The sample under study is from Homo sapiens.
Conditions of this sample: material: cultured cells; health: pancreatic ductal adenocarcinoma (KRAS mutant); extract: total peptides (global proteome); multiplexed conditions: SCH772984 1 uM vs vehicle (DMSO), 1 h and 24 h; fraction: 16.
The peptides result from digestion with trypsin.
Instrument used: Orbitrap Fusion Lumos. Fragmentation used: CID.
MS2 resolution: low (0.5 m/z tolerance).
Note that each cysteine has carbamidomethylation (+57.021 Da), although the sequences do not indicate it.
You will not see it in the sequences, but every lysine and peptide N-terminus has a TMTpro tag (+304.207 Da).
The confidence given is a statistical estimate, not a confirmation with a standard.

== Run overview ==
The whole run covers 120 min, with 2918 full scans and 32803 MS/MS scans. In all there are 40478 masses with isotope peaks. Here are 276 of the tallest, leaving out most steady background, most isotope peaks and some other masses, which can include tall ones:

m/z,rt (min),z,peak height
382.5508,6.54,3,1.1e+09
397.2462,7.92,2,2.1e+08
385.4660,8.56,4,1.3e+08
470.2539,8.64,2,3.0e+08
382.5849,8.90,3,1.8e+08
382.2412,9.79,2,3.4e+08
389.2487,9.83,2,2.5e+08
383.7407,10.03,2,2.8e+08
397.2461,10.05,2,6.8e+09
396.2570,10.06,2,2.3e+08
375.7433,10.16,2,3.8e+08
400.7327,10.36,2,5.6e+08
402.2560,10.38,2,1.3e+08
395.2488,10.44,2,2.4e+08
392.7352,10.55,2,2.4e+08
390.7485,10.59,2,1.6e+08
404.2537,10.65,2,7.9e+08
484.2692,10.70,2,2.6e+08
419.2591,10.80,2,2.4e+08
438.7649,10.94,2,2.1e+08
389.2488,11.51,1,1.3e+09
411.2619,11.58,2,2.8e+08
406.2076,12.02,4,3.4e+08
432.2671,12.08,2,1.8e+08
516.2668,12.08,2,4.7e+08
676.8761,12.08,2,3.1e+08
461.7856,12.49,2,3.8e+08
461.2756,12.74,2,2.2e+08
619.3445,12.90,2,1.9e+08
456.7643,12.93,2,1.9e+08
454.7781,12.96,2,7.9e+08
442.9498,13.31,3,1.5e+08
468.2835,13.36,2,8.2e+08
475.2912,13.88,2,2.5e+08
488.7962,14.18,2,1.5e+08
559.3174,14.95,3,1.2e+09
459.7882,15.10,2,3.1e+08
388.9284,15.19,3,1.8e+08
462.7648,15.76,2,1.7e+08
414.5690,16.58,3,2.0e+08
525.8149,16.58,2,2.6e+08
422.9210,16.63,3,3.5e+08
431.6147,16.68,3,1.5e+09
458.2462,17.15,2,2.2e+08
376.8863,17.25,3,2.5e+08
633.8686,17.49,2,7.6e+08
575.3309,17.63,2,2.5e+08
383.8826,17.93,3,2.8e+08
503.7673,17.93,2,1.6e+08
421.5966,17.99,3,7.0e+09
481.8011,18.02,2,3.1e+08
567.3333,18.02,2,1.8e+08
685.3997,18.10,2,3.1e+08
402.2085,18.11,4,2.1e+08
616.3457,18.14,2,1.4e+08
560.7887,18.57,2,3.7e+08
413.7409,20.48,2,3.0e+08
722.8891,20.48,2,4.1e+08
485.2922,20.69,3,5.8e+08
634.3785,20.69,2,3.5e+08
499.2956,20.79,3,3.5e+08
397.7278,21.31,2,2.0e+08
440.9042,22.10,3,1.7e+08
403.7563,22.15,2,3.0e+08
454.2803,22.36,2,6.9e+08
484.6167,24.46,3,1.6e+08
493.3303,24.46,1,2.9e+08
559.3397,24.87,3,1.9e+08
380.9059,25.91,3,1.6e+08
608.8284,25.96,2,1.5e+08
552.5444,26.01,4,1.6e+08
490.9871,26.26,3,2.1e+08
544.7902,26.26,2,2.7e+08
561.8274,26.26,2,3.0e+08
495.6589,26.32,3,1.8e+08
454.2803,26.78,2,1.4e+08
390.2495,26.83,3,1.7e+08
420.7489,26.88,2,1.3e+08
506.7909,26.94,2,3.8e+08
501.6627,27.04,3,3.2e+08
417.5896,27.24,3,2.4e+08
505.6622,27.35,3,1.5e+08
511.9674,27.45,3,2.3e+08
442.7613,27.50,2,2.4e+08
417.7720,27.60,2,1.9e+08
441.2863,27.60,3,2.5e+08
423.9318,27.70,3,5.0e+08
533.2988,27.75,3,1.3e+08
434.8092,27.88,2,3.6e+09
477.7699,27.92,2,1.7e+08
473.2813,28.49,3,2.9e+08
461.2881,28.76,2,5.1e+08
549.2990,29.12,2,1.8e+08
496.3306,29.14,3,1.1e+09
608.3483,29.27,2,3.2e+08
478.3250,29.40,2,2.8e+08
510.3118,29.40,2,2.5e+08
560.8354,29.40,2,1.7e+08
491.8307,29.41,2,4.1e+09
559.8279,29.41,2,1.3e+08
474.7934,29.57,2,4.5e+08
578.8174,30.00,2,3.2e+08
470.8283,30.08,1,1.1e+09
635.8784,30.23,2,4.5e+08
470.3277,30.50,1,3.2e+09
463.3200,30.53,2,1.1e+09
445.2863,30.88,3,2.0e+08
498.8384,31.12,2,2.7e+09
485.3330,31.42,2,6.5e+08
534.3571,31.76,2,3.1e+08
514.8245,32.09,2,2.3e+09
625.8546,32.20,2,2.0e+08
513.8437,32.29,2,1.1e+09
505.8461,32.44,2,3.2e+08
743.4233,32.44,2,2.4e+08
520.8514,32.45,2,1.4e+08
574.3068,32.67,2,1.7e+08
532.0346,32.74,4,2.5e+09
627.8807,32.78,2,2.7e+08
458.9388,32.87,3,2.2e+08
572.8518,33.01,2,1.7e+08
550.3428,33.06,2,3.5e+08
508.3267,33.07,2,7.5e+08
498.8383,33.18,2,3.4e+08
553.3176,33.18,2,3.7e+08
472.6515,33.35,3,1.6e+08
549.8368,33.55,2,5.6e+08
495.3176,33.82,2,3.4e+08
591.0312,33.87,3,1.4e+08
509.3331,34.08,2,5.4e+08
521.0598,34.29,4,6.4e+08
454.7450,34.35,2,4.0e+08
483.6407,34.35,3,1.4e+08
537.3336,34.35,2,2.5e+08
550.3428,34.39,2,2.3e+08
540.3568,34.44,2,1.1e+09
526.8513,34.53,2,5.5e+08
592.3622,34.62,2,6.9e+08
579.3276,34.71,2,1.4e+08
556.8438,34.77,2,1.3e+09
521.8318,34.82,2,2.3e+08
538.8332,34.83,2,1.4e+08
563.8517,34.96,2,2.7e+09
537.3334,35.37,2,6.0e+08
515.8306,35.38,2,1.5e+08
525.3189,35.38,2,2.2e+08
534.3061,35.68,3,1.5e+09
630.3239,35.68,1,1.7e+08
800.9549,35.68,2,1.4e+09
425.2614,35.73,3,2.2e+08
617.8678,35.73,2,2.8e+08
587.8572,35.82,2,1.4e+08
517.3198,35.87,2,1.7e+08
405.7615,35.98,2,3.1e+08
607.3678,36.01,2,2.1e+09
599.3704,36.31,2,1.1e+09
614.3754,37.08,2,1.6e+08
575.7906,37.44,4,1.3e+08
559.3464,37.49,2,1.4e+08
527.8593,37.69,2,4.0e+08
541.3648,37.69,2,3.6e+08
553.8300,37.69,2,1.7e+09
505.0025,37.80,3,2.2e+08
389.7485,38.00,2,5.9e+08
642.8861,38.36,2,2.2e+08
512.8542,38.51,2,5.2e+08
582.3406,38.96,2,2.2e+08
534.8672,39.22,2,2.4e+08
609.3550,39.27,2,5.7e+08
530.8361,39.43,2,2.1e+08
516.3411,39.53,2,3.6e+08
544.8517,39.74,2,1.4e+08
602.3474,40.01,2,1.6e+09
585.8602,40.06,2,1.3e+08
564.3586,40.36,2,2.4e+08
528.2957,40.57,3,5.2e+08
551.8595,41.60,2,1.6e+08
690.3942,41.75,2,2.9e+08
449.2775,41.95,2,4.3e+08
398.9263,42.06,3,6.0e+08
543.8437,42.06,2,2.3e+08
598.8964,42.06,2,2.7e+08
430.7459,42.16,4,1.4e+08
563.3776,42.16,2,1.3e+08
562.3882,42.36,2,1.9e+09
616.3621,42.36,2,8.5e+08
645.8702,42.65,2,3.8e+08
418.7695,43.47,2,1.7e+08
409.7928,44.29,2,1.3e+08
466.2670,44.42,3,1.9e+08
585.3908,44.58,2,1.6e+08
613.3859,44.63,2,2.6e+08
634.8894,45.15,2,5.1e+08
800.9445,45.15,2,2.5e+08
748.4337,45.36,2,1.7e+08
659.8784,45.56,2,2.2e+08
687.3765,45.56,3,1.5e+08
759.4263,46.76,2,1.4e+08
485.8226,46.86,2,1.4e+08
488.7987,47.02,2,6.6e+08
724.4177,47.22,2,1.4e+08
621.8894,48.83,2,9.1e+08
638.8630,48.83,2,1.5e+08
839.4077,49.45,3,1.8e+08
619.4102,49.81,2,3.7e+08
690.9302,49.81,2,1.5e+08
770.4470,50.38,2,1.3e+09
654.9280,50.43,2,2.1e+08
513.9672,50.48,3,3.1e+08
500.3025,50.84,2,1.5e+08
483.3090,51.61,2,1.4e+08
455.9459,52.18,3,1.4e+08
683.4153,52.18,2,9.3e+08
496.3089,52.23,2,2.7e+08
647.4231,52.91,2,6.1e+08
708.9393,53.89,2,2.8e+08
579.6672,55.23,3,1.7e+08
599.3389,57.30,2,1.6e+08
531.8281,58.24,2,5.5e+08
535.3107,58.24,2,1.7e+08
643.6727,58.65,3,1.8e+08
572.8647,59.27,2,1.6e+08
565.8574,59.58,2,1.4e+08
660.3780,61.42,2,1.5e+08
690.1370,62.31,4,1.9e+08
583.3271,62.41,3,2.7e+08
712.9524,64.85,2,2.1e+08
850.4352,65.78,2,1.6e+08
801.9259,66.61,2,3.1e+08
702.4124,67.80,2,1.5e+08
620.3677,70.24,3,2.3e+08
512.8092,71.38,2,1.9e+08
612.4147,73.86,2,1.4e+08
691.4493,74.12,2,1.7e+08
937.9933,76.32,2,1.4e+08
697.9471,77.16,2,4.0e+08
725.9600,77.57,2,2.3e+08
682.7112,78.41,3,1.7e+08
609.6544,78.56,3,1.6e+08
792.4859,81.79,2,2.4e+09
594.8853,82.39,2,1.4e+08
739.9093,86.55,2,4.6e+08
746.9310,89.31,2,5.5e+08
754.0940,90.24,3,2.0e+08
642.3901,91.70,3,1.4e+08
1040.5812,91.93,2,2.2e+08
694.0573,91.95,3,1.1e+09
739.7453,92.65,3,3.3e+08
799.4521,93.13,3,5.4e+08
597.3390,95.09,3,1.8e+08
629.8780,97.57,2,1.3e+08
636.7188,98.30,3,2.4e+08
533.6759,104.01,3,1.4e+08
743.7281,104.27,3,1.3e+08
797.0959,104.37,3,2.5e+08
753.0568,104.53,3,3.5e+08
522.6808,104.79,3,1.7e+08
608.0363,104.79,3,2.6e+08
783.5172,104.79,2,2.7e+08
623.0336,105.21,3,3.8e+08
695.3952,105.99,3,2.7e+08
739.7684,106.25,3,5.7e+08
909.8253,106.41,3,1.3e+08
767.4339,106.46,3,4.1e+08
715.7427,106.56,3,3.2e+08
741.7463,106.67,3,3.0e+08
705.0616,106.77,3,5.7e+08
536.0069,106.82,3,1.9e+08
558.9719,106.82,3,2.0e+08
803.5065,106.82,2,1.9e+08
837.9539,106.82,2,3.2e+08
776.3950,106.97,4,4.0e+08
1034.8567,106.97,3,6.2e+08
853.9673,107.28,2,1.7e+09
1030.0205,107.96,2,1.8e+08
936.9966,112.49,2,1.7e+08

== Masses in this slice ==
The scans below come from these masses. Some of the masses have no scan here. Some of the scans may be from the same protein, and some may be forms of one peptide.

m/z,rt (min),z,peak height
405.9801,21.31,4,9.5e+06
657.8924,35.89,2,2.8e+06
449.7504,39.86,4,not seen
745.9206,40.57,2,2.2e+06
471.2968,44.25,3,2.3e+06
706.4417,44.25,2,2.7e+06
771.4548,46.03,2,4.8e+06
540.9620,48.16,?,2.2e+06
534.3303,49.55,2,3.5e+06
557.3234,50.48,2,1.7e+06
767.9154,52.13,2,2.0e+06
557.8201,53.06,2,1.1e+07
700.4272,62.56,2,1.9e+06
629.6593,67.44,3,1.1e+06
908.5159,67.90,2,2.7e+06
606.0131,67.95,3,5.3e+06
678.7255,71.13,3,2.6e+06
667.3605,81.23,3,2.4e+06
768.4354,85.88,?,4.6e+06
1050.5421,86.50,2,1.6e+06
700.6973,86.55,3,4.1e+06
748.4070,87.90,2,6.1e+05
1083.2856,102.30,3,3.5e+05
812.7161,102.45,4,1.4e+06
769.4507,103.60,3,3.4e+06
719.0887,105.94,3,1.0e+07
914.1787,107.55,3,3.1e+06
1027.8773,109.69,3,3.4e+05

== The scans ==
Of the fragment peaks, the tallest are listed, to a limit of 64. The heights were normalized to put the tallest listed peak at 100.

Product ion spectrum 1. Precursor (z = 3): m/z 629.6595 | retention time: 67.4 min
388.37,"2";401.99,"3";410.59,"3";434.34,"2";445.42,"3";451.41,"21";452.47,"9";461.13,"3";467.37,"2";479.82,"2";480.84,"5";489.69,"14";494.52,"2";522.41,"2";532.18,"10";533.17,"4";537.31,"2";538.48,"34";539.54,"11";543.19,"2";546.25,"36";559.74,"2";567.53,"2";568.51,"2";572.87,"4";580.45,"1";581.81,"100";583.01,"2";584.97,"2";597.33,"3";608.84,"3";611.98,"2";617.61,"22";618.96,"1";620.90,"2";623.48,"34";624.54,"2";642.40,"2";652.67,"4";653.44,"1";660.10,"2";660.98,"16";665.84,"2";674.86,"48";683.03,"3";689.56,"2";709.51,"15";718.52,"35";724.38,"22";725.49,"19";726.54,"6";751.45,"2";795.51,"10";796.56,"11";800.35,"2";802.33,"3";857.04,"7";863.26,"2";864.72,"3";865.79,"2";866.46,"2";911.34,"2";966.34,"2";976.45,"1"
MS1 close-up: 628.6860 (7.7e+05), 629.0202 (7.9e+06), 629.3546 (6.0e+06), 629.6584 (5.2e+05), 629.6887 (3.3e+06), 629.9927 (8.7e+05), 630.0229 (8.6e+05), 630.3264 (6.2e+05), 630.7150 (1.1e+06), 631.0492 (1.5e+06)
Candidates: {"VEVGLSSCQGDYIR": "good"}
From: Pre-mRNA-splicing factor ATP-dependent RNA helicase DHX16 (DHX16, O60231)
Interpreted peaks:
* 434.34 = y3-NH3
* 451.41 = y3
* 452.47 = y3 M+1
* 623.48 = y5
* 624.54 = y5 M+1
* 857.04 = b13²⁺

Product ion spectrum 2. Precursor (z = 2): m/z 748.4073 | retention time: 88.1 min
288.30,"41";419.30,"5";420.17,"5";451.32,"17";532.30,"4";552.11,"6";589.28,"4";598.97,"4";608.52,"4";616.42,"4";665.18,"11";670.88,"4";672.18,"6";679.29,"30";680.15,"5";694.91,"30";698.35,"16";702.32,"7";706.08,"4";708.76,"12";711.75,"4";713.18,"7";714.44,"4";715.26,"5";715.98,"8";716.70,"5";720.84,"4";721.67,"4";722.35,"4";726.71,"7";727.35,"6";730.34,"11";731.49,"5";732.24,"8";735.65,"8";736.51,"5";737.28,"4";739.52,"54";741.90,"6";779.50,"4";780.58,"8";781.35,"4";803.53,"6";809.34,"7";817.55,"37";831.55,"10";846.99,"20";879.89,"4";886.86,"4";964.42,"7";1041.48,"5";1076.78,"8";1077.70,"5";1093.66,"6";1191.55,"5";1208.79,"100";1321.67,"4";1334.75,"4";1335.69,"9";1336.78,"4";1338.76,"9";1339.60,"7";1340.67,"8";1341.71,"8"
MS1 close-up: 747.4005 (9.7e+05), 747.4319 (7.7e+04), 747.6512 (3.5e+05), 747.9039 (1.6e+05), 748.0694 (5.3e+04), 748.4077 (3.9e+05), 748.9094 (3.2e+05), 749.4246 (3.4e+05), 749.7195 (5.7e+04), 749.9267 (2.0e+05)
Candidates: {"NLGIDFEDIR": "firm"}
From: Aryl hydrocarbon receptor (AHR, P35869)
Interpreted peaks:
* 288.30 = y2
* 419.30 = b1
* 589.28 = b3
* 679.29 = y5
* 680.15 = y5 M+1
* 702.32 = b4
* 739.52 = parent-H2O²⁺
* 817.55 = b5
* 1093.66 = b7
* 1191.55 = b8-NH3
* 1208.79 = b8
* 1321.67 = b9

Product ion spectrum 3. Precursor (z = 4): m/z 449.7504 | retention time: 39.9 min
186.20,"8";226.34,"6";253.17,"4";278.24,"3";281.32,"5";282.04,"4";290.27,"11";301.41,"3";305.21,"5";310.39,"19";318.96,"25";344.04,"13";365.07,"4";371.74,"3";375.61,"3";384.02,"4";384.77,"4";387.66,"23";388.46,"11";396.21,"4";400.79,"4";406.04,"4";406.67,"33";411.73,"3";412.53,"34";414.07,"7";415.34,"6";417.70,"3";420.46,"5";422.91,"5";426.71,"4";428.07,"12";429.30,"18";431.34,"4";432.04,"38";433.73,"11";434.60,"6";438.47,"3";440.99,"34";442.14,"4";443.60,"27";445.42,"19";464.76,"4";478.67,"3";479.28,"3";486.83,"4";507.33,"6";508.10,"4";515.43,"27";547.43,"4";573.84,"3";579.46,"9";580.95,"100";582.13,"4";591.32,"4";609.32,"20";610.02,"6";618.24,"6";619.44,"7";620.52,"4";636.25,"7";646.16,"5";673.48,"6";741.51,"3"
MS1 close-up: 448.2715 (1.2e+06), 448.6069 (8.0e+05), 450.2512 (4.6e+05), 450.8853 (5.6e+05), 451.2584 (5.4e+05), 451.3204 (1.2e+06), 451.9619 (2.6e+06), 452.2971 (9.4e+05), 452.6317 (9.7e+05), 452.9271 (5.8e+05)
Candidates: not identified

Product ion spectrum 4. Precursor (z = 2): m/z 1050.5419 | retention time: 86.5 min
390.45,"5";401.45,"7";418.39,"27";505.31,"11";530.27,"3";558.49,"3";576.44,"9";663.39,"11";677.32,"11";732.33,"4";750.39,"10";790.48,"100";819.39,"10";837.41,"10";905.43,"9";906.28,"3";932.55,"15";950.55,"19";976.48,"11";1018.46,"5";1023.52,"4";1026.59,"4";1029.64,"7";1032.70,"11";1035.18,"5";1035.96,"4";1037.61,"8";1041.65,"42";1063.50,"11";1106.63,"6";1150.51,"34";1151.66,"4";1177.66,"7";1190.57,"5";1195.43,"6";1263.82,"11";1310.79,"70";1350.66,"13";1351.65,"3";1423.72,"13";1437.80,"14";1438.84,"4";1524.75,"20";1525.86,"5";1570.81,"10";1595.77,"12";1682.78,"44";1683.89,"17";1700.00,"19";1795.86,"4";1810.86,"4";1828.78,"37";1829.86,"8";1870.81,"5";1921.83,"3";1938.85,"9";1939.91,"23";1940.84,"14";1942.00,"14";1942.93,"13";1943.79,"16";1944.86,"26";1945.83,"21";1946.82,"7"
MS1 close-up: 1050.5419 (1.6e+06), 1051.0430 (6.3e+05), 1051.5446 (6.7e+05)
Candidates: {"LSASSSISSADLFEEPR": "firm"}
From: ADP-ribosylation factor GTPase-activating protein 3 (ARFGAP3, Q9NP61)
Interpreted peaks:
* 390.45 = a1
* 418.39 = b1
* 505.31 = b2
* 530.27 = y4
* 558.49 = b3-H2O
* 576.44 = b3
* 663.39 = b4
* 677.32 = y5
* 732.33 = b5-H2O
* 750.39 = b5
* 790.48 = y6
* 819.39 = b6-H2O
* 837.41 = b6
* 905.43 = y7
* 906.28 = y7 M+1
* 932.55 = b7-H2O
* 950.55 = b7
* 976.48 = y8
* 1037.61 = b8
* 1041.65 = parent-H2O²⁺
* 1063.50 = y9
* 1106.63 = b9-H2O
* 1150.51 = y10
* 1151.66 = y10 M+1
* 1177.66 = b10-H2O
* 1263.82 = y11
* 1310.79 = b11
* 1350.66 = y12
* 1351.65 = y12 M+1
* 1423.72 = b12
* 1437.80 = y13
* 1438.84 = y13 M+1
* 1524.75 = y14
* 1525.86 = y14 M+1
* 1570.81 = b13
* 1595.77 = y15
* 1682.78 = y16
* 1683.89 = y16 M+1
* 1700.00 = b14
* 1810.86 = b15-H2O
* 1828.78 = b15
* 1829.86 = b15 M+1

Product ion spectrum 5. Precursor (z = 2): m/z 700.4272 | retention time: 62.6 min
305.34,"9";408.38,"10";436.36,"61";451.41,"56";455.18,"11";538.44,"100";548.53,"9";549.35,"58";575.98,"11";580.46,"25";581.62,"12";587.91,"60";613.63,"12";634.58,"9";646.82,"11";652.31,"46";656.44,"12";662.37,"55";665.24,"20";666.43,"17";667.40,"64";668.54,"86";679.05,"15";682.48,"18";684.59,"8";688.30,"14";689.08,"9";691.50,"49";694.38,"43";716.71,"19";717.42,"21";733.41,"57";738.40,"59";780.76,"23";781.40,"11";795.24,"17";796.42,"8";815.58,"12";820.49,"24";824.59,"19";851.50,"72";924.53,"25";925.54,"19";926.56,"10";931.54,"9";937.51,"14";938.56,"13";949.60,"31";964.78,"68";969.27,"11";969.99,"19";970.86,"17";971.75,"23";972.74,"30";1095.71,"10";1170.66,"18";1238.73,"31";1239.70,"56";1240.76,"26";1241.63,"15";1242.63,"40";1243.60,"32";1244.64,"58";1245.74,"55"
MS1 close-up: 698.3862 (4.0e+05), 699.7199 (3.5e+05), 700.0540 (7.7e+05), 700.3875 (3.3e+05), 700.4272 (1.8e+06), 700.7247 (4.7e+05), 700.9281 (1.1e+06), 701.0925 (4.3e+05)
Candidates: {"MILASEK": "firm"}
From: Pre-mRNA-splicing factor ATP-dependent RNA helicase DHX16 (DHX16, O60231)
Interpreted peaks:
* 408.38 = a1
* 436.36 = b1
* 451.41 = y1
* 549.35 = b2
* 580.46 = y2
* 581.62 = y2 M+1
* 634.58 = a3
* 662.37 = b3
* 667.40 = y3
* 691.50 = parent-H2O²⁺
* 733.41 = b4
* 738.40 = y4
* 820.49 = b5
* 851.50 = y5
* 931.54 = b6-H2O
* 949.60 = b6
* 964.78 = y6

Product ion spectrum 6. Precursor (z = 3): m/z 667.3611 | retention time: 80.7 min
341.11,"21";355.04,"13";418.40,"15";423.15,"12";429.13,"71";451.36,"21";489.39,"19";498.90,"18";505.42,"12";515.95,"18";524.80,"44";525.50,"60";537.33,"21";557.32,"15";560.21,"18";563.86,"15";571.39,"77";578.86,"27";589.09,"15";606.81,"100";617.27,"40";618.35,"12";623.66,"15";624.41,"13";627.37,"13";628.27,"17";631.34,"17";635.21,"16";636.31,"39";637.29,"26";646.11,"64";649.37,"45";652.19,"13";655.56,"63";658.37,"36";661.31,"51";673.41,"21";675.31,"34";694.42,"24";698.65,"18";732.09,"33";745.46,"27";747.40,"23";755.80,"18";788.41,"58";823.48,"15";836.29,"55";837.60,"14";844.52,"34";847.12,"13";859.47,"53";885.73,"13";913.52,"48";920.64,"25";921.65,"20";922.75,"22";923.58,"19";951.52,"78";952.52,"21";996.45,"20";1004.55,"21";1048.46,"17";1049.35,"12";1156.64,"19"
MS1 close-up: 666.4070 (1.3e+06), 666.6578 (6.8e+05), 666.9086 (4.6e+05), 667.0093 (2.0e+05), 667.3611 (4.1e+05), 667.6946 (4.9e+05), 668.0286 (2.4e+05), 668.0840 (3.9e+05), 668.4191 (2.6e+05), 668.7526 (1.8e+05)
Candidates: {"LAQQVCHAIANISDR": "firm"}
From: Condensin complex subunit 1 (NCAPD2, Q15021)
Interpreted peaks:
* 418.40 = b1
* 489.39 = b2
* 498.90 = y9²⁺
* 571.39 = b7²⁺
* 578.86 = y10²⁺
* 606.81 = b8²⁺
* 617.27 = b3
* 618.35 = b3 M+1
* 628.27 = y11²⁺
* 661.31 = parent-H2O³⁺
* 675.31 = y6
* 745.46 = b4
* 755.80 = b11²⁺
* 788.41 = y7
* 844.52 = b5
* 847.12 = b13-H2O²⁺
* 859.47 = y8
* 913.52 = b14²⁺
* 996.45 = y9
* 1004.55 = b6
* 1156.64 = y10

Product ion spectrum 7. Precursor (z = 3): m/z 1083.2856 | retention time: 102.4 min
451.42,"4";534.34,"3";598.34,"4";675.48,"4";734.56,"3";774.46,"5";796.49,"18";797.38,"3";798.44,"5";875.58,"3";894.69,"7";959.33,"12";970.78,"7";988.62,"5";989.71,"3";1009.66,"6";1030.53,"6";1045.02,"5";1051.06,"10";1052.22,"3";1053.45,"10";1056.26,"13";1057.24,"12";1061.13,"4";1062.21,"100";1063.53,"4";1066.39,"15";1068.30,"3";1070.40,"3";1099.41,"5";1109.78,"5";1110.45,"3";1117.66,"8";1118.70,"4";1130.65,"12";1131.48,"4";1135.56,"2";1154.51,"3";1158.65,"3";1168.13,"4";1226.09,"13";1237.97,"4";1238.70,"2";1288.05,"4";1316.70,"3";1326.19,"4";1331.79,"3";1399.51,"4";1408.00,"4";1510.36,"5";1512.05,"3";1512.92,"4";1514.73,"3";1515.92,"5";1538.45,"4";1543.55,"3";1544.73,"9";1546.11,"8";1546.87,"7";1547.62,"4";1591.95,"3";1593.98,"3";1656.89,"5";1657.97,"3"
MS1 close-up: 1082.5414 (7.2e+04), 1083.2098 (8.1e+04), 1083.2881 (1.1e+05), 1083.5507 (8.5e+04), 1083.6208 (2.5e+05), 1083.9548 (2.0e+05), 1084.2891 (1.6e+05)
Candidates: {"EQIVTIGNKPVETIGFDSIM(+15.99)K": "firm"}
From: Tubulin-specific chaperone E (TBCE, Q15813)
Interpreted peaks:
* 451.42 = y1
* 534.34 = a2
* 598.34 = y2
* 675.48 = b3
* 774.46 = b4
* 796.49 = b9²⁺
* 798.44 = y4
* 875.58 = b5
* 894.69 = b11²⁺
* 959.33 = b12²⁺
* 988.62 = b6
* 989.71 = b6 M+1
* 1009.66 = b13²⁺
* 1045.02 = y13²⁺
* 1066.39 = b14²⁺
* 1117.66 = y7
* 1118.70 = y7 M+1
* 1130.65 = y15²⁺
* 1168.13 = b16²⁺
* 1226.09 = b17²⁺
* 1237.97 = y17²⁺
* 1331.79 = y9
* 1408.00 = y20²⁺
* 1591.95 = b9
* 1656.89 = y12
* 1657.97 = y12 M+1

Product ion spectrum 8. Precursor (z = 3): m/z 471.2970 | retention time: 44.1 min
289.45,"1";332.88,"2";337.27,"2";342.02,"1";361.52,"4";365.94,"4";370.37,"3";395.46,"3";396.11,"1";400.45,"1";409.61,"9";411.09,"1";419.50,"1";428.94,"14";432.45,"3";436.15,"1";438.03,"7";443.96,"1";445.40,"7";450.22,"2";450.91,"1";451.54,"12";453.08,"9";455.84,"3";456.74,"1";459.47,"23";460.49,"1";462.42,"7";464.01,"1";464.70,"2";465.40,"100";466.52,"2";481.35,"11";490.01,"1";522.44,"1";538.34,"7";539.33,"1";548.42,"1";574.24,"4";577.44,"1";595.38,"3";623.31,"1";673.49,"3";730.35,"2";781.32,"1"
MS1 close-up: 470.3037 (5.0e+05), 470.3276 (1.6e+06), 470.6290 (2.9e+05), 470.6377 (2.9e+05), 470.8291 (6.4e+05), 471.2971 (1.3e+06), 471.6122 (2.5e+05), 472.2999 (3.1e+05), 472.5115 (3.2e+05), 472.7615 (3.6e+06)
Candidates: {"VVAVGSGSK": "firm"}
From: 10 kDa heat shock protein, mitochondrial (HSPE1, P61604)
Interpreted peaks:
* 337.27 = b4²⁺
* 365.94 = b5²⁺
* 370.37 = y5²⁺
* 409.61 = b6²⁺
* 428.94 = b7-H2O²⁺
* 465.40 = parent-H2O³⁺
* 481.35 = b8²⁺
* 538.34 = y2
* 539.33 = y2 M+1
* 595.38 = y3
* 673.49 = b4

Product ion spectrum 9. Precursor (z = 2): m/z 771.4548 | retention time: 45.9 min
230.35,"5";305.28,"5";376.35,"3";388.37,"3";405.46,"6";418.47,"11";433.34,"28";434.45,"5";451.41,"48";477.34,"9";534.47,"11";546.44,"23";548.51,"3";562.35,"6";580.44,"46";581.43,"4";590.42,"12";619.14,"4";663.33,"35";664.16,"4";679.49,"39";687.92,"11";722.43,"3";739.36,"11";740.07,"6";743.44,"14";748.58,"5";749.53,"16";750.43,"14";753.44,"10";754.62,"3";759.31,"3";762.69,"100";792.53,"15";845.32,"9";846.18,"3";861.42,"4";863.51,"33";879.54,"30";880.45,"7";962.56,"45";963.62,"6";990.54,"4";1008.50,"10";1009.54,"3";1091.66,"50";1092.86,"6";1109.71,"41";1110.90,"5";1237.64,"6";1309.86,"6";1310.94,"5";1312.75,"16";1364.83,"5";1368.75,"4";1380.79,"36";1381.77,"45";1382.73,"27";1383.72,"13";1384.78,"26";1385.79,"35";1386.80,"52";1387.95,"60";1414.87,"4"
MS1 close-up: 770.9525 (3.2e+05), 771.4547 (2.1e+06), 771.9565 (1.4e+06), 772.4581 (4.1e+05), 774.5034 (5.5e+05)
Candidates: {"QTESLVEK": "firm"}
From: Condensin complex subunit 1 (NCAPD2, Q15021)
Interpreted peaks:
* 405.46 = a1
* 433.34 = b1
* 434.45 = b1 M+1
* 451.41 = y1
* 534.47 = b2
* 546.44 = y7-H2O²⁺
* 562.35 = y2-H2O
* 580.44 = y2
* 581.43 = y2 M+1
* 663.33 = b3
* 664.16 = b3 M+1
* 679.49 = y3
* 722.43 = a4
* 762.69 = parent-H2O²⁺
* 792.53 = y4
* 863.51 = b5
* 879.54 = y5
* 880.45 = y5 M+1
* 962.56 = b6
* 963.62 = b6 M+1
* 990.54 = y6-H2O
* 1008.50 = y6
* 1009.54 = y6 M+1
* 1091.66 = b7
* 1109.71 = y7
* 1110.90 = y7 M+1

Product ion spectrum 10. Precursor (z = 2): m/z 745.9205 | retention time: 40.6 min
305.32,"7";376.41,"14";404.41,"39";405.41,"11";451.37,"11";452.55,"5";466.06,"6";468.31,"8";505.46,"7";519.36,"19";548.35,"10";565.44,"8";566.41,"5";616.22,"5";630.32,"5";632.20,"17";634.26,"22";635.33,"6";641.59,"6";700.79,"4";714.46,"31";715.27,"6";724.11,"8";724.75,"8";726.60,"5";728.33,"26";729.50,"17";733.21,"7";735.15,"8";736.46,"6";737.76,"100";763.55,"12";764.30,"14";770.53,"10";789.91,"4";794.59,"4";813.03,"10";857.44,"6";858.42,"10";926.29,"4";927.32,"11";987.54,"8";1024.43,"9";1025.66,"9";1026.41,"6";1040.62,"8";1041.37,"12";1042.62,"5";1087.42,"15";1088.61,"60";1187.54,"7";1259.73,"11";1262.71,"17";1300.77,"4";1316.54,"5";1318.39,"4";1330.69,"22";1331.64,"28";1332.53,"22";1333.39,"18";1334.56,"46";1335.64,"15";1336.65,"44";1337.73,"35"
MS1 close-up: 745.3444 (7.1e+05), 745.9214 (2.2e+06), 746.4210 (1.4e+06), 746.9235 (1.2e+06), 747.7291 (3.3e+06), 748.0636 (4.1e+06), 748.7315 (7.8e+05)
Candidates: {"VTEEYNK": "firm"}
From: A-kinase anchor protein 9 (AKAP9, Q99996)
Interpreted peaks:
* 376.41 = a1
* 404.41 = b1
* 405.41 = b1 M+1
* 451.37 = y1
* 505.46 = b2
* 548.35 = y2-NH3
* 565.44 = y2
* 616.22 = b3-H2O
* 634.26 = b3
* 635.33 = b3 M+1
* 728.33 = y3
* 737.76 = parent-NH3²⁺
* 763.55 = b4
* 857.44 = y4
* 926.29 = b5
* 1040.62 = b6
* 1087.42 = y6

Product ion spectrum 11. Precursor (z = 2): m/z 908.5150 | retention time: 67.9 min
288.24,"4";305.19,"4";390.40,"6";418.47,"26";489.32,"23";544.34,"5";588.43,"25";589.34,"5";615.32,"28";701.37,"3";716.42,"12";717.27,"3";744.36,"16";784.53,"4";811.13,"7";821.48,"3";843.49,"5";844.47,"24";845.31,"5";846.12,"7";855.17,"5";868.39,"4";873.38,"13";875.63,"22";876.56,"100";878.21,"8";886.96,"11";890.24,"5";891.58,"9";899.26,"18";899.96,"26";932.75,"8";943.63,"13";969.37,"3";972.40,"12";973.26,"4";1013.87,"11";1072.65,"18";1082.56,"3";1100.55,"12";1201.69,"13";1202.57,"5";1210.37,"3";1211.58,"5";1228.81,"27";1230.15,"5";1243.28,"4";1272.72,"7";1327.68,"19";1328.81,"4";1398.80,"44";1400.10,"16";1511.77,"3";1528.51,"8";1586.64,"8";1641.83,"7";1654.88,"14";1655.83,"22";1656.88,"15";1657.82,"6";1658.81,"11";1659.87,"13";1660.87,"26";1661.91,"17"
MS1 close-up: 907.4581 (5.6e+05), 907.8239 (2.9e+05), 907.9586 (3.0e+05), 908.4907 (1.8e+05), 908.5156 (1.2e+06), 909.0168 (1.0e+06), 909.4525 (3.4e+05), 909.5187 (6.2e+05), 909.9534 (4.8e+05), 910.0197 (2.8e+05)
Candidates: {"LAVQQVEEAQQLR": "firm"}
From: Golgi integral membrane protein 4 (GOLIM4, O00461)
Interpreted peaks:
* 288.24 = y2
* 390.40 = a1
* 418.47 = b1
* 489.32 = b2
* 544.34 = y4
* 588.43 = b3
* 589.34 = b3 M+1
* 615.32 = y5
* 716.42 = b4
* 717.27 = b4 M+1
* 744.36 = y6
* 844.47 = b5
* 845.31 = b5 M+1
* 873.38 = y7
* 943.63 = b6
* 972.40 = y8
* 973.26 = y8 M+1
* 1072.65 = b7
* 1082.56 = y9-H2O
* 1100.55 = y9
* 1201.69 = b8
* 1202.57 = b8 M+1
* 1211.58 = y10-NH3
* 1228.81 = y10
* 1272.72 = b9
* 1327.68 = y11
* 1328.81 = y11 M+1
* 1398.80 = y12
* 1511.77 = b11-NH3
* 1641.83 = b12

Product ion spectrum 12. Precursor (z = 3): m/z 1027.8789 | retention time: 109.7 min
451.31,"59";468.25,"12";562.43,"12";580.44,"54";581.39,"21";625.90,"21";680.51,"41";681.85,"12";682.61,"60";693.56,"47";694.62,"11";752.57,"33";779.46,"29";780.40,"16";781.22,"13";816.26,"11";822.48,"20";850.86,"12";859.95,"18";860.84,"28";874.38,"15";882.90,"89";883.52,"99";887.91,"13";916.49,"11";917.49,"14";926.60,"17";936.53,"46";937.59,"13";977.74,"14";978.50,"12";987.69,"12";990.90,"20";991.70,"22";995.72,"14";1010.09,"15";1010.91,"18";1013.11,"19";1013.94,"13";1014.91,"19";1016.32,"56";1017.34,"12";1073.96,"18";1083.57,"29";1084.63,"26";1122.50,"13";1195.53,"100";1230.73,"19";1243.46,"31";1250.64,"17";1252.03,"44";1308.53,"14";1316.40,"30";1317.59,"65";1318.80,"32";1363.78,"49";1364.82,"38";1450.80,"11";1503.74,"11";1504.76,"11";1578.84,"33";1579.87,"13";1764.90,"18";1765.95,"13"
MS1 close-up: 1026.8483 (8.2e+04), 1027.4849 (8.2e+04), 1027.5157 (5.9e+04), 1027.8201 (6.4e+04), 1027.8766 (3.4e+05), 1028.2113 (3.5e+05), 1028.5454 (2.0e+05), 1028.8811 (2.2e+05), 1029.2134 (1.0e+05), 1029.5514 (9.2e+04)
Candidates: {"YLVVNDNQISQWSFFNELEK": "firm"}
From: Tubulin-specific chaperone E (TBCE, Q15813)
Interpreted peaks:
* 451.31 = y1
* 468.25 = b1
* 580.44 = y2
* 680.51 = b3
* 682.61 = b9²⁺
* 693.56 = y3
* 694.62 = y3 M+1
* 752.57 = y9²⁺
* 779.46 = b4
* 780.40 = b4 M+1
* 816.26 = y10²⁺
* 822.48 = y4
* 859.95 = y11²⁺
* 882.90 = b12²⁺
* 916.49 = y12²⁺
* 917.49 = b13-H2O²⁺
* 926.60 = b13²⁺
* 936.53 = y5
* 937.59 = y5 M+1
* 1073.96 = b15²⁺
* 1083.57 = y6
* 1122.50 = b7
* 1195.53 = b17²⁺
* 1230.73 = y7
* 1250.64 = b8
* 1252.03 = b18²⁺
* 1316.40 = b19²⁺
* 1317.59 = y8
* 1363.78 = b9
* 1364.82 = b9 M+1
* 1450.80 = b10
* 1503.74 = y9
* 1504.76 = y9 M+1
* 1578.84 = b11
* 1579.87 = b11 M+1
* 1764.90 = b12
* 1765.95 = b12 M+1

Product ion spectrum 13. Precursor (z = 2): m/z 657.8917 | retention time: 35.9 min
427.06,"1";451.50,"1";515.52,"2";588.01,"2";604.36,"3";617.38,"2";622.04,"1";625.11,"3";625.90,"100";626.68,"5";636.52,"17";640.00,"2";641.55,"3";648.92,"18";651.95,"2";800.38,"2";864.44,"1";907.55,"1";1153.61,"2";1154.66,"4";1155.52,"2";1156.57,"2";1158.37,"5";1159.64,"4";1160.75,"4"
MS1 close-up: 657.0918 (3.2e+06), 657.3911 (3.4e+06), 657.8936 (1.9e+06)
Candidates: no reliable match

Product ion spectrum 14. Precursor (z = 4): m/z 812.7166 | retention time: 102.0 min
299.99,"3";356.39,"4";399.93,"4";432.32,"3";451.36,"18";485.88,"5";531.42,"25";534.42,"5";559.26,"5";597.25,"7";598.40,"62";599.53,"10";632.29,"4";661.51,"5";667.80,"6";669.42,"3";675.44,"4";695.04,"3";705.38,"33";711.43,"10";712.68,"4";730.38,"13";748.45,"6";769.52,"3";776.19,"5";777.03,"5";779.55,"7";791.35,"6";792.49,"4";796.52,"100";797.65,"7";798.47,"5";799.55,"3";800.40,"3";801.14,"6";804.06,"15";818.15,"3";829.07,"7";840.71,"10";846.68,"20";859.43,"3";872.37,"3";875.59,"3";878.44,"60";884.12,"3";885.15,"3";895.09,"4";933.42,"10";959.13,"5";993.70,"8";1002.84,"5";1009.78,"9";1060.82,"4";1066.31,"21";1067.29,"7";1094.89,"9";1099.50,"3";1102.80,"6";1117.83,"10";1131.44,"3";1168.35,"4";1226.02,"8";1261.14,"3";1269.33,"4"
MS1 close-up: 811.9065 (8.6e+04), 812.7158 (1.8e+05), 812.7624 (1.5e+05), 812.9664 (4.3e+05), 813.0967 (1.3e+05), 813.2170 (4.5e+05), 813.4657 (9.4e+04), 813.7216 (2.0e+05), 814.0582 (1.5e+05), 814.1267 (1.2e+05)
Same neutral mass as scan 7, in a different charge state and at about the same time. The peaks in common include that scan's b9²⁺, b12²⁺, b13²⁺, b14²⁺, b16²⁺, y1, y2 and y7.
Candidates: {"EQIVTIGNKPVETIGFDSIM(+15.99)K": "firm"}
From: Tubulin-specific chaperone E (TBCE, Q15813)
Interpreted peaks:
* 451.36 = y1
* 534.42 = a2
* 598.40 = y2
* 599.53 = y2 M+1
* 675.44 = b3
* 711.43 = y3
* 796.52 = b9²⁺
* 829.07 = y12²⁺
* 875.59 = b5
* 959.13 = b12²⁺
* 1009.78 = b13²⁺
* 1066.31 = b14²⁺
* 1094.89 = b15²⁺
* 1117.83 = y7
* 1168.35 = b16²⁺
* 1269.33 = b18²⁺

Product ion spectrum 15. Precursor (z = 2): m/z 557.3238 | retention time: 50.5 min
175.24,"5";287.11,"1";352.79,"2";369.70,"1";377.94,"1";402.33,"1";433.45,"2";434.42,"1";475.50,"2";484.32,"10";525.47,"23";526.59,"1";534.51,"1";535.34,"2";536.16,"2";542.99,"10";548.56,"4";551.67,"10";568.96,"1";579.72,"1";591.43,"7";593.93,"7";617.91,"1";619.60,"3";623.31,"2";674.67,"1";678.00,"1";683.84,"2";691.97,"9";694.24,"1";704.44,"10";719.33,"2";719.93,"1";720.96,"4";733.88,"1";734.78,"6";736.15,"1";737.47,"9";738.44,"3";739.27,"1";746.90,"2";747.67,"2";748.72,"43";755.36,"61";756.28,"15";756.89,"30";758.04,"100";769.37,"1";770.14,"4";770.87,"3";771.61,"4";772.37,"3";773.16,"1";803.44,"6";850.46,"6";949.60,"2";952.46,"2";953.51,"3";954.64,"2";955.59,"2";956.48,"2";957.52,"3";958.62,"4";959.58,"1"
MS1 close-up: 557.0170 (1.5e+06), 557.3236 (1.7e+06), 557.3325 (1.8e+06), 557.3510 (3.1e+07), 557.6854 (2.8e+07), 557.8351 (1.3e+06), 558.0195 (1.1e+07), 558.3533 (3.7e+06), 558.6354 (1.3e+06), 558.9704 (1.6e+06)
Candidates: unidentified

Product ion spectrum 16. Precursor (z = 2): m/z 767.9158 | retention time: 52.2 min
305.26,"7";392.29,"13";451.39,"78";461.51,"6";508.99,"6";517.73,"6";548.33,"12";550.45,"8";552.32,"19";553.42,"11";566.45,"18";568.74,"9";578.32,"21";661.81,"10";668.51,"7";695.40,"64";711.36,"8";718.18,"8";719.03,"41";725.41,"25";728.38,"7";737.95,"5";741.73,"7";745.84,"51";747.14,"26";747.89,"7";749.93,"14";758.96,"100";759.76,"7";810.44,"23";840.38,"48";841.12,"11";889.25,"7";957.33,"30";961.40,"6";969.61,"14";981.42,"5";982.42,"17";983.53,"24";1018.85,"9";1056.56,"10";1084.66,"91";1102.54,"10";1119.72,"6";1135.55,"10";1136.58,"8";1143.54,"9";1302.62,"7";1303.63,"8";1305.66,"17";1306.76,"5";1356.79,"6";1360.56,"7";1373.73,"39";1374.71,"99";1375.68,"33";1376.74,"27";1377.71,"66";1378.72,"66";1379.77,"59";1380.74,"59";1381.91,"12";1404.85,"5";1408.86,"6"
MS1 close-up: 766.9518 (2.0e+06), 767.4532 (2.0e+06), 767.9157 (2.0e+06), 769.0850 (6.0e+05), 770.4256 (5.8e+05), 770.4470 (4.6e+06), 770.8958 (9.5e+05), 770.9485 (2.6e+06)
Candidates: {"SSVFDEDK": "firm"}
From: A-kinase anchor protein 9 (AKAP9, Q99996)
Interpreted peaks:
* 392.29 = b1
* 451.39 = y1 or a2
* 548.33 = y2-H2O
* 550.45 = a3
* 566.45 = y2
* 578.32 = b3
* 695.40 = y3
* 725.41 = b4
* 758.96 = parent-H2O²⁺
* 810.44 = y4
* 840.38 = b5
* 957.33 = y5
* 969.61 = b6
* 1056.56 = y6
* 1084.66 = b7
* 1143.54 = y7

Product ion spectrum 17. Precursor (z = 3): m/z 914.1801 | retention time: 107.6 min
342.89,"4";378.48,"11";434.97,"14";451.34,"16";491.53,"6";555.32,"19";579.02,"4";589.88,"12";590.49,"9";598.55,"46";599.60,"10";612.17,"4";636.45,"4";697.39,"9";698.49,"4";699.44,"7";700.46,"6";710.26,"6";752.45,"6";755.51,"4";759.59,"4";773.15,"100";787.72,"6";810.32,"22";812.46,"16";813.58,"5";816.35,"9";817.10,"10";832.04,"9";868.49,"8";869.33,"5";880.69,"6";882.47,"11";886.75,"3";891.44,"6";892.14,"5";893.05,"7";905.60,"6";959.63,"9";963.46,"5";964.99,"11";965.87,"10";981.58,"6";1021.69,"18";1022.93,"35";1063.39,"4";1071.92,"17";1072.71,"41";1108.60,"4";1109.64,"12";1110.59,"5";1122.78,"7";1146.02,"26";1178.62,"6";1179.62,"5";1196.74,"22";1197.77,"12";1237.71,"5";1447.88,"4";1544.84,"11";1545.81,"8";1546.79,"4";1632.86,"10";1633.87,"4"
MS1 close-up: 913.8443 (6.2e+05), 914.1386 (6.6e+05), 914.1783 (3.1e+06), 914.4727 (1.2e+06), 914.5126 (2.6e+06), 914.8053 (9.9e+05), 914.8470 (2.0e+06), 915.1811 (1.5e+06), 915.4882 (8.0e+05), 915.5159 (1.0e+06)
Candidates: {"IHEAIIQSPPIDYFDVFK": "firm"}
From: Damage-control phosphatase ARMT1 (ARMT1, Q9H993)
Interpreted peaks:
* 342.89 = b3²⁺
* 378.48 = b4²⁺
* 434.97 = b5²⁺
* 451.34 = y1
* 491.53 = b6²⁺
* 555.32 = b2
* 589.88 = b8-H2O²⁺
* 598.55 = y2
* 599.60 = y2 M+1
* 697.39 = y3
* 698.49 = y3 M+1
* 752.45 = b11²⁺
* 755.51 = b4
* 773.15 = y10²⁺
* 810.32 = b12²⁺
* 812.46 = y4
* 813.58 = y4 M+1
* 816.35 = y11²⁺
* 868.49 = b5
* 869.33 = b5 M+1
* 880.69 = y12²⁺
* 882.47 = b13-H2O²⁺
* 891.44 = b13²⁺
* 959.63 = y5
* 964.99 = b14²⁺
* 981.58 = b6
* 1022.93 = b15²⁺
* 1071.92 = b16²⁺
* 1109.64 = b7
* 1110.59 = b7 M+1
* 1146.02 = b17²⁺
* 1178.62 = b8-H2O
* 1196.74 = b8
* 1197.77 = b8 M+1
* 1237.71 = y7
* 1447.88 = y9
* 1544.84 = y10
* 1545.81 = y10 M+1

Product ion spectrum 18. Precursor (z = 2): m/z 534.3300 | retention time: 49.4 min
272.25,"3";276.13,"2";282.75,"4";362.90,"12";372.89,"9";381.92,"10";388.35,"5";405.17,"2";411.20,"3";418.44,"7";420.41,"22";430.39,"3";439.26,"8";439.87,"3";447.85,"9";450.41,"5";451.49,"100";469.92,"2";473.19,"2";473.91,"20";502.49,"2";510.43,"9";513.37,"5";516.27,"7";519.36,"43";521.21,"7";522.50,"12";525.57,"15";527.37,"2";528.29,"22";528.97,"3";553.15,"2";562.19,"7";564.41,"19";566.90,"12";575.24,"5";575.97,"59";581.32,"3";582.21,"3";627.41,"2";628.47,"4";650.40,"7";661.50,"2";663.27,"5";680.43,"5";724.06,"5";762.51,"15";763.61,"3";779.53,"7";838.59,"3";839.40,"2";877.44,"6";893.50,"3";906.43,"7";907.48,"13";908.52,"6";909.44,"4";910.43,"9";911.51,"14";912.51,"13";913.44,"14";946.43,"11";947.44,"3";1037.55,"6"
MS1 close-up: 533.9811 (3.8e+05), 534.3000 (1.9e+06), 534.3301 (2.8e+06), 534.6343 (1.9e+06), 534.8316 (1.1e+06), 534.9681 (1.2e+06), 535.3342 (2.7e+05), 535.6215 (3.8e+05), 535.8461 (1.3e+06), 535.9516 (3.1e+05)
Candidates: {"LYVVGGR": "speculative", "IYVVGGR": "speculative"}
Leucine and isoleucine cannot be told apart here.
From: Kelch-like protein 4 (KLHL4, Q9C0H6) (or a close relative), if the peptide is right
Interpreted peaks (best match):
* 388.35 = y4
* 418.44 = b1
* 525.57 = parent-H2O²⁺
* 581.32 = b2
* 650.40 = y6
* 680.43 = b3
* 779.53 = b4
* 893.50 = b6

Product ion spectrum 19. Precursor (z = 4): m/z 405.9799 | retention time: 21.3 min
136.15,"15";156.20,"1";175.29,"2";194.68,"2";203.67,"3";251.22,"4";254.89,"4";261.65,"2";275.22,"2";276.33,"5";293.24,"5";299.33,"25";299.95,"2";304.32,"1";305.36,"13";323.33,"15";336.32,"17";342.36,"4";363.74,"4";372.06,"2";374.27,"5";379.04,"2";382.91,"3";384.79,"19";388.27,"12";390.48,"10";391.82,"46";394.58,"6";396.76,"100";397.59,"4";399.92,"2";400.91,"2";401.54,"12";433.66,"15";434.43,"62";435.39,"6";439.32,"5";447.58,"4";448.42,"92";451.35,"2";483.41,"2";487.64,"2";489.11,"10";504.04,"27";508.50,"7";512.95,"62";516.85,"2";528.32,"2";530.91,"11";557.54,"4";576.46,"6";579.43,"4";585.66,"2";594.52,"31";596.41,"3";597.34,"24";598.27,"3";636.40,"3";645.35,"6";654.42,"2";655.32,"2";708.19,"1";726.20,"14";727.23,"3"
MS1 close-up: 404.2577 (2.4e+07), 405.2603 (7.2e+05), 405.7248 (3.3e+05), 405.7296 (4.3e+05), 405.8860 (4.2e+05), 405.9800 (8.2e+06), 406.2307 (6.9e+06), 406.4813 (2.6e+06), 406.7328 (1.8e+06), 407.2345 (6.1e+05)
Candidates: {"EYEIHHGK": "firm"}
From: DnaJ homolog subfamily C member 10 (DNAJC10, Q8IXB1)
Interpreted peaks:
* 136.15 = imm(Y)
* 299.33 = y5³⁺ or b2²⁺
* 323.33 = y3²⁺
* 391.82 = y4²⁺
* 396.76 = y7³⁺
* 401.54 = parent-H2O⁴⁺
* 434.43 = b1
* 435.39 = b1 M+1
* 448.42 = y5²⁺
* 451.35 = y1
* 489.11 = b5²⁺
* 504.04 = y6-H2O²⁺
* 508.50 = y2
* 512.95 = y6²⁺
* 557.54 = b6²⁺
* 594.52 = y7²⁺
* 597.34 = b2
* 598.27 = b2 M+1
* 645.35 = y3
* 726.20 = b3
* 727.23 = b3 M+1

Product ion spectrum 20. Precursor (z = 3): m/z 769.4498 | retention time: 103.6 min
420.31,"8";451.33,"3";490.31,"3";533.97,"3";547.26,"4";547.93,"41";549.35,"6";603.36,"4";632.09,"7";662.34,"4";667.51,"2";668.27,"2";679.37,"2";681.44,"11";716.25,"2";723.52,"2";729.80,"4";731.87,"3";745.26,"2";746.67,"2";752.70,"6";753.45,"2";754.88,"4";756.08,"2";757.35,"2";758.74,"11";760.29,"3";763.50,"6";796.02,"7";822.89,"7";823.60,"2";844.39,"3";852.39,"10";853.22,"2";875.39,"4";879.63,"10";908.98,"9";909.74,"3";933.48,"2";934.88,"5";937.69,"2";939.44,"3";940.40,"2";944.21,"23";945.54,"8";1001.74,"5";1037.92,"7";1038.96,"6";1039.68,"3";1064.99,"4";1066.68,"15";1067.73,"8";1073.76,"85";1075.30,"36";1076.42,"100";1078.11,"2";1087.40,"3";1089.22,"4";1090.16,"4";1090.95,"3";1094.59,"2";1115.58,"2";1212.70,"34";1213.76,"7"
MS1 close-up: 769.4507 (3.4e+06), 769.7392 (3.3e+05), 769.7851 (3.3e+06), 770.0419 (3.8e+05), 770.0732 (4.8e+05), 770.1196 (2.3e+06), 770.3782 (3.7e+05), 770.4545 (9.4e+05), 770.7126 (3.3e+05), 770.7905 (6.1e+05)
Candidates: {"DELKPAVTQLLWER": "firm"}
From: Condensin complex subunit 1 (NCAPD2, Q15021)
Interpreted peaks:
* 420.31 = b1
* 490.31 = y3
* 547.93 = b4²⁺
* 603.36 = y4
* 662.34 = b3
* 681.44 = b7²⁺
* 796.02 = b9²⁺
* 852.39 = b10²⁺
* 879.63 = y12²⁺
* 908.98 = b11²⁺
* 944.21 = y13²⁺
* 945.54 = y7
* 1066.68 = b13²⁺ or a4
* 1094.59 = b4
* 1115.58 = y9
* 1212.70 = y10
* 1213.76 = y10 M+1

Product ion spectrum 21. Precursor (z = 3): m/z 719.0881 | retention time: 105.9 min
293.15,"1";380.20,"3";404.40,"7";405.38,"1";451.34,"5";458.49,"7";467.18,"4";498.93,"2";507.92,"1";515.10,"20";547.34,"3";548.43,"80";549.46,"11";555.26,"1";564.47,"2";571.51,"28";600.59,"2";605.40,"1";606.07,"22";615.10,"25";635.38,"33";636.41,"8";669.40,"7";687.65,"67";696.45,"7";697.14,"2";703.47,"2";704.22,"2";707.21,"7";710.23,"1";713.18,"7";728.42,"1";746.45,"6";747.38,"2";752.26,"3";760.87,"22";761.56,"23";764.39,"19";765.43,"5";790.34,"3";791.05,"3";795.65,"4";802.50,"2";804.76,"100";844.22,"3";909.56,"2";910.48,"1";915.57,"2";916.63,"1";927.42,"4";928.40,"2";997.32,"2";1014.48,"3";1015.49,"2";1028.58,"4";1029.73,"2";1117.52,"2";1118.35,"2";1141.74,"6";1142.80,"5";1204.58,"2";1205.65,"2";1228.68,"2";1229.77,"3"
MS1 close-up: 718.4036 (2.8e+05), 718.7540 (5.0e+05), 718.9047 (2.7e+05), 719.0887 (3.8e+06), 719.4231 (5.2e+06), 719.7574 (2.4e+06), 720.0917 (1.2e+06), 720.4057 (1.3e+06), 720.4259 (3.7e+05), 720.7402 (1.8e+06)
Candidates: {"VPVSDLLLSYESPK": "firm"}
From: Tubulin-specific chaperone E (TBCE, Q15813)
Interpreted peaks:
* 404.40 = b1
* 405.38 = b1 M+1
* 451.34 = y1
* 515.10 = b7²⁺
* 548.43 = y2
* 549.46 = y2 M+1
* 564.47 = y7²⁺
* 571.51 = b8²⁺
* 606.07 = b9-H2O²⁺
* 615.10 = b9²⁺
* 635.38 = y3
* 636.41 = y3 M+1
* 669.40 = b4-H2O
* 687.65 = b4 or b10-H2O²⁺
* 696.45 = b10²⁺
* 746.45 = y4-H2O
* 747.38 = y4-H2O M+1
* 760.87 = b11²⁺
* 764.39 = y4
* 765.43 = y4 M+1
* 795.65 = b12-H2O²⁺
* 802.50 = b5
* 804.76 = b12²⁺
* 915.57 = b6
* 916.63 = b6 M+1
* 927.42 = y5
* 928.40 = y5 M+1
* 1014.48 = y6
* 1015.49 = y6 M+1
* 1028.58 = b7
* 1029.73 = b7 M+1
* 1141.74 = b8
* 1142.80 = b8 M+1
* 1228.68 = b9

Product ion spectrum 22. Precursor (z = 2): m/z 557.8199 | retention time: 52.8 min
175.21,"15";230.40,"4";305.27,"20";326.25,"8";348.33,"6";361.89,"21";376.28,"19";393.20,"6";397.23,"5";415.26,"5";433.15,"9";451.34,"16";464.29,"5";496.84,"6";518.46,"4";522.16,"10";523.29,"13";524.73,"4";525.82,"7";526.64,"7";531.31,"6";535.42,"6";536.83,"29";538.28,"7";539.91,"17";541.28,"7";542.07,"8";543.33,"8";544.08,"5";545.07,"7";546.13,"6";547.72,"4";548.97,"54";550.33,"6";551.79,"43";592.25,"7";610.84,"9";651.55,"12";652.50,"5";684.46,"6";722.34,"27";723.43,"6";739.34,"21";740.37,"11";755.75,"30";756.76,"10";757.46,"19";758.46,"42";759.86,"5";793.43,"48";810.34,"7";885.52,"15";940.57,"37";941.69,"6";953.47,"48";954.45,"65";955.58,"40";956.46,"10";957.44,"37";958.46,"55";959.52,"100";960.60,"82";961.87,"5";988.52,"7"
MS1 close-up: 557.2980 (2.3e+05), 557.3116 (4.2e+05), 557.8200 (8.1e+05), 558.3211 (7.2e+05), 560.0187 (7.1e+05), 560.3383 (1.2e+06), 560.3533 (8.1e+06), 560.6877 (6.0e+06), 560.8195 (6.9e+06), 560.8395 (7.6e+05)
Candidates: {"AFQAAFR": "firm"}
From: Condensin complex subunit 1 (NCAPD2, Q15021)
Interpreted peaks:
* 175.21 = y1
* 348.33 = a1
* 376.28 = b1
* 393.20 = y3
* 464.29 = y4
* 523.29 = b2
* 548.97 = parent-H2O²⁺
* 592.25 = y5
* 651.55 = b3
* 652.50 = b3 M+1
* 722.34 = b4 or y6-NH3
* 739.34 = y6
* 740.37 = y6 M+1
* 793.43 = b5
* 940.57 = b6
* 941.69 = b6 M+1

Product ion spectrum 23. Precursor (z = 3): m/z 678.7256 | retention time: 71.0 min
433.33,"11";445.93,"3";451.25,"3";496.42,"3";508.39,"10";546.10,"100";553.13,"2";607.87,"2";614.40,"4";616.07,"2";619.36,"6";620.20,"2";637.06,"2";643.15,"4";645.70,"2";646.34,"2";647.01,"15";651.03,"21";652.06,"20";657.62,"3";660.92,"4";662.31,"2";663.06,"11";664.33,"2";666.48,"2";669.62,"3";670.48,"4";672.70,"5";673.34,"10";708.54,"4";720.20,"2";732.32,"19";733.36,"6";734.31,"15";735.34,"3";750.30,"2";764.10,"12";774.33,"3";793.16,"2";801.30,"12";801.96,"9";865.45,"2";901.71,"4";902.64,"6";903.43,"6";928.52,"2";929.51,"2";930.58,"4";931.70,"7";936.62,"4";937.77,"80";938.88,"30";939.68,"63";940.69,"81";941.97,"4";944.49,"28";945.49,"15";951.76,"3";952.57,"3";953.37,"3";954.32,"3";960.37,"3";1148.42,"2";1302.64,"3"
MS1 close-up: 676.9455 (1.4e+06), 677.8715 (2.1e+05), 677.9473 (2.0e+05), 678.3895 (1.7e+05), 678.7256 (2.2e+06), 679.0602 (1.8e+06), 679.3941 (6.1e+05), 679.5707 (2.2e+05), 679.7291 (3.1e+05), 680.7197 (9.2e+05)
Candidates: {"QWLPDVTRPEGK": "firm"}
From: Histone-binding protein RBBP4 (RBBP4, Q09028)
Interpreted peaks:
* 433.33 = b1 or y1-H2O
* 451.25 = y1
* 496.42 = y6²⁺
* 508.39 = y2
* 546.10 = y7²⁺
* 651.03 = b8²⁺
* 708.54 = y10²⁺
* 732.32 = b3
* 733.36 = b3 M+1
* 734.31 = y4
* 735.34 = y4 M+1
* 764.10 = b10²⁺
* 801.30 = y11²⁺
* 944.49 = b5
* 945.49 = b5 M+1
* 1302.64 = y9

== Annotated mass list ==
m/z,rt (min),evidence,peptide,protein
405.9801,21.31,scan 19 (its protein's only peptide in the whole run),EYEIHHGK,DNAJC10 (rests on one peptide)
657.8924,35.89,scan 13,unknown,-
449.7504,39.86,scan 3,unknown,-
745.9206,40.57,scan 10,VTEEYNK,AKAP9
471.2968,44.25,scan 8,VVAVGSGSK,HSPE1
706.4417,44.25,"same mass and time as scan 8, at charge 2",VVAVGSGSK,HSPE1
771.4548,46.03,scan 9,QTESLVEK,NCAPD2
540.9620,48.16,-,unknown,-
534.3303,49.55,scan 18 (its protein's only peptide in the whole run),LYVVGGR (only a guess),"KLHL4 (or a close relative), if the peptide is right (rests on one peptide)"
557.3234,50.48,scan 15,unknown,-
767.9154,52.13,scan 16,SSVFDEDK,AKAP9
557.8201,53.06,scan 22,AFQAAFR,NCAPD2
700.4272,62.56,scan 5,MILASEK,DHX16
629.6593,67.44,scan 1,VEVGLSSCQGDYIR,DHX16
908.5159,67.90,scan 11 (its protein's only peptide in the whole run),LAVQQVEEAQQLR,GOLIM4 (rests on one peptide)
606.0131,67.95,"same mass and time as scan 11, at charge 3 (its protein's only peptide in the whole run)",LAVQQVEEAQQLR,GOLIM4 (rests on one peptide)
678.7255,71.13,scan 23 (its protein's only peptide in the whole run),QWLPDVTRPEGK,RBBP4 (rests on one peptide)
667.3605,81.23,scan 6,LAQQVCHAIANISDR,NCAPD2
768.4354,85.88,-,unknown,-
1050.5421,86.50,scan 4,LSASSSISSADLFEEPR,ARFGAP3
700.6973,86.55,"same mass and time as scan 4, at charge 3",LSASSSISSADLFEEPR,ARFGAP3
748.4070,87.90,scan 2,NLGIDFEDIR,AHR
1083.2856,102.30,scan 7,EQIVTIGNKPVETIGFDSIM(+15.99)K,TBCE
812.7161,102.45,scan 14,EQIVTIGNKPVETIGFDSIM(+15.99)K,TBCE
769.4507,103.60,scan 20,DELKPAVTQLLWER,NCAPD2
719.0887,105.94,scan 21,VPVSDLLLSYESPK,TBCE
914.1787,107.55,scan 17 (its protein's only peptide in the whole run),IHEAIIQSPPIDYFDVFK,ARMT1 (rests on one peptide)
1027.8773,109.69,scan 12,YLVVNDNQISQWSFFNELEK,TBCE

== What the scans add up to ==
- Scans 1 and 5: 2 peptides of Pre-mRNA-splicing factor ATP-dependent RNA helicase DHX16 (DHX16, O60231). These scans cover residues 827-833 and 925-938 of its 1041 residues.
- Scans 6, 9, 20 and 22: 4 peptides of Condensin complex subunit 1 (NCAPD2, Q15021). These scans cover residues 43-49, 746-759, 811-825 and 1202-1209 of its 1401 residues.
- Scans 7, 12, 14 and 21: 3 peptides of Tubulin-specific chaperone E (TBCE, Q15813). These scans cover residues 101-121, 311-330 and 484-497 of its 527 residues.
- Scans 10 and 16: 2 peptides of A-kinase anchor protein 9 (AKAP9, Q99996). These scans cover residues 914-921 and 1263-1269 of its 3907 residues.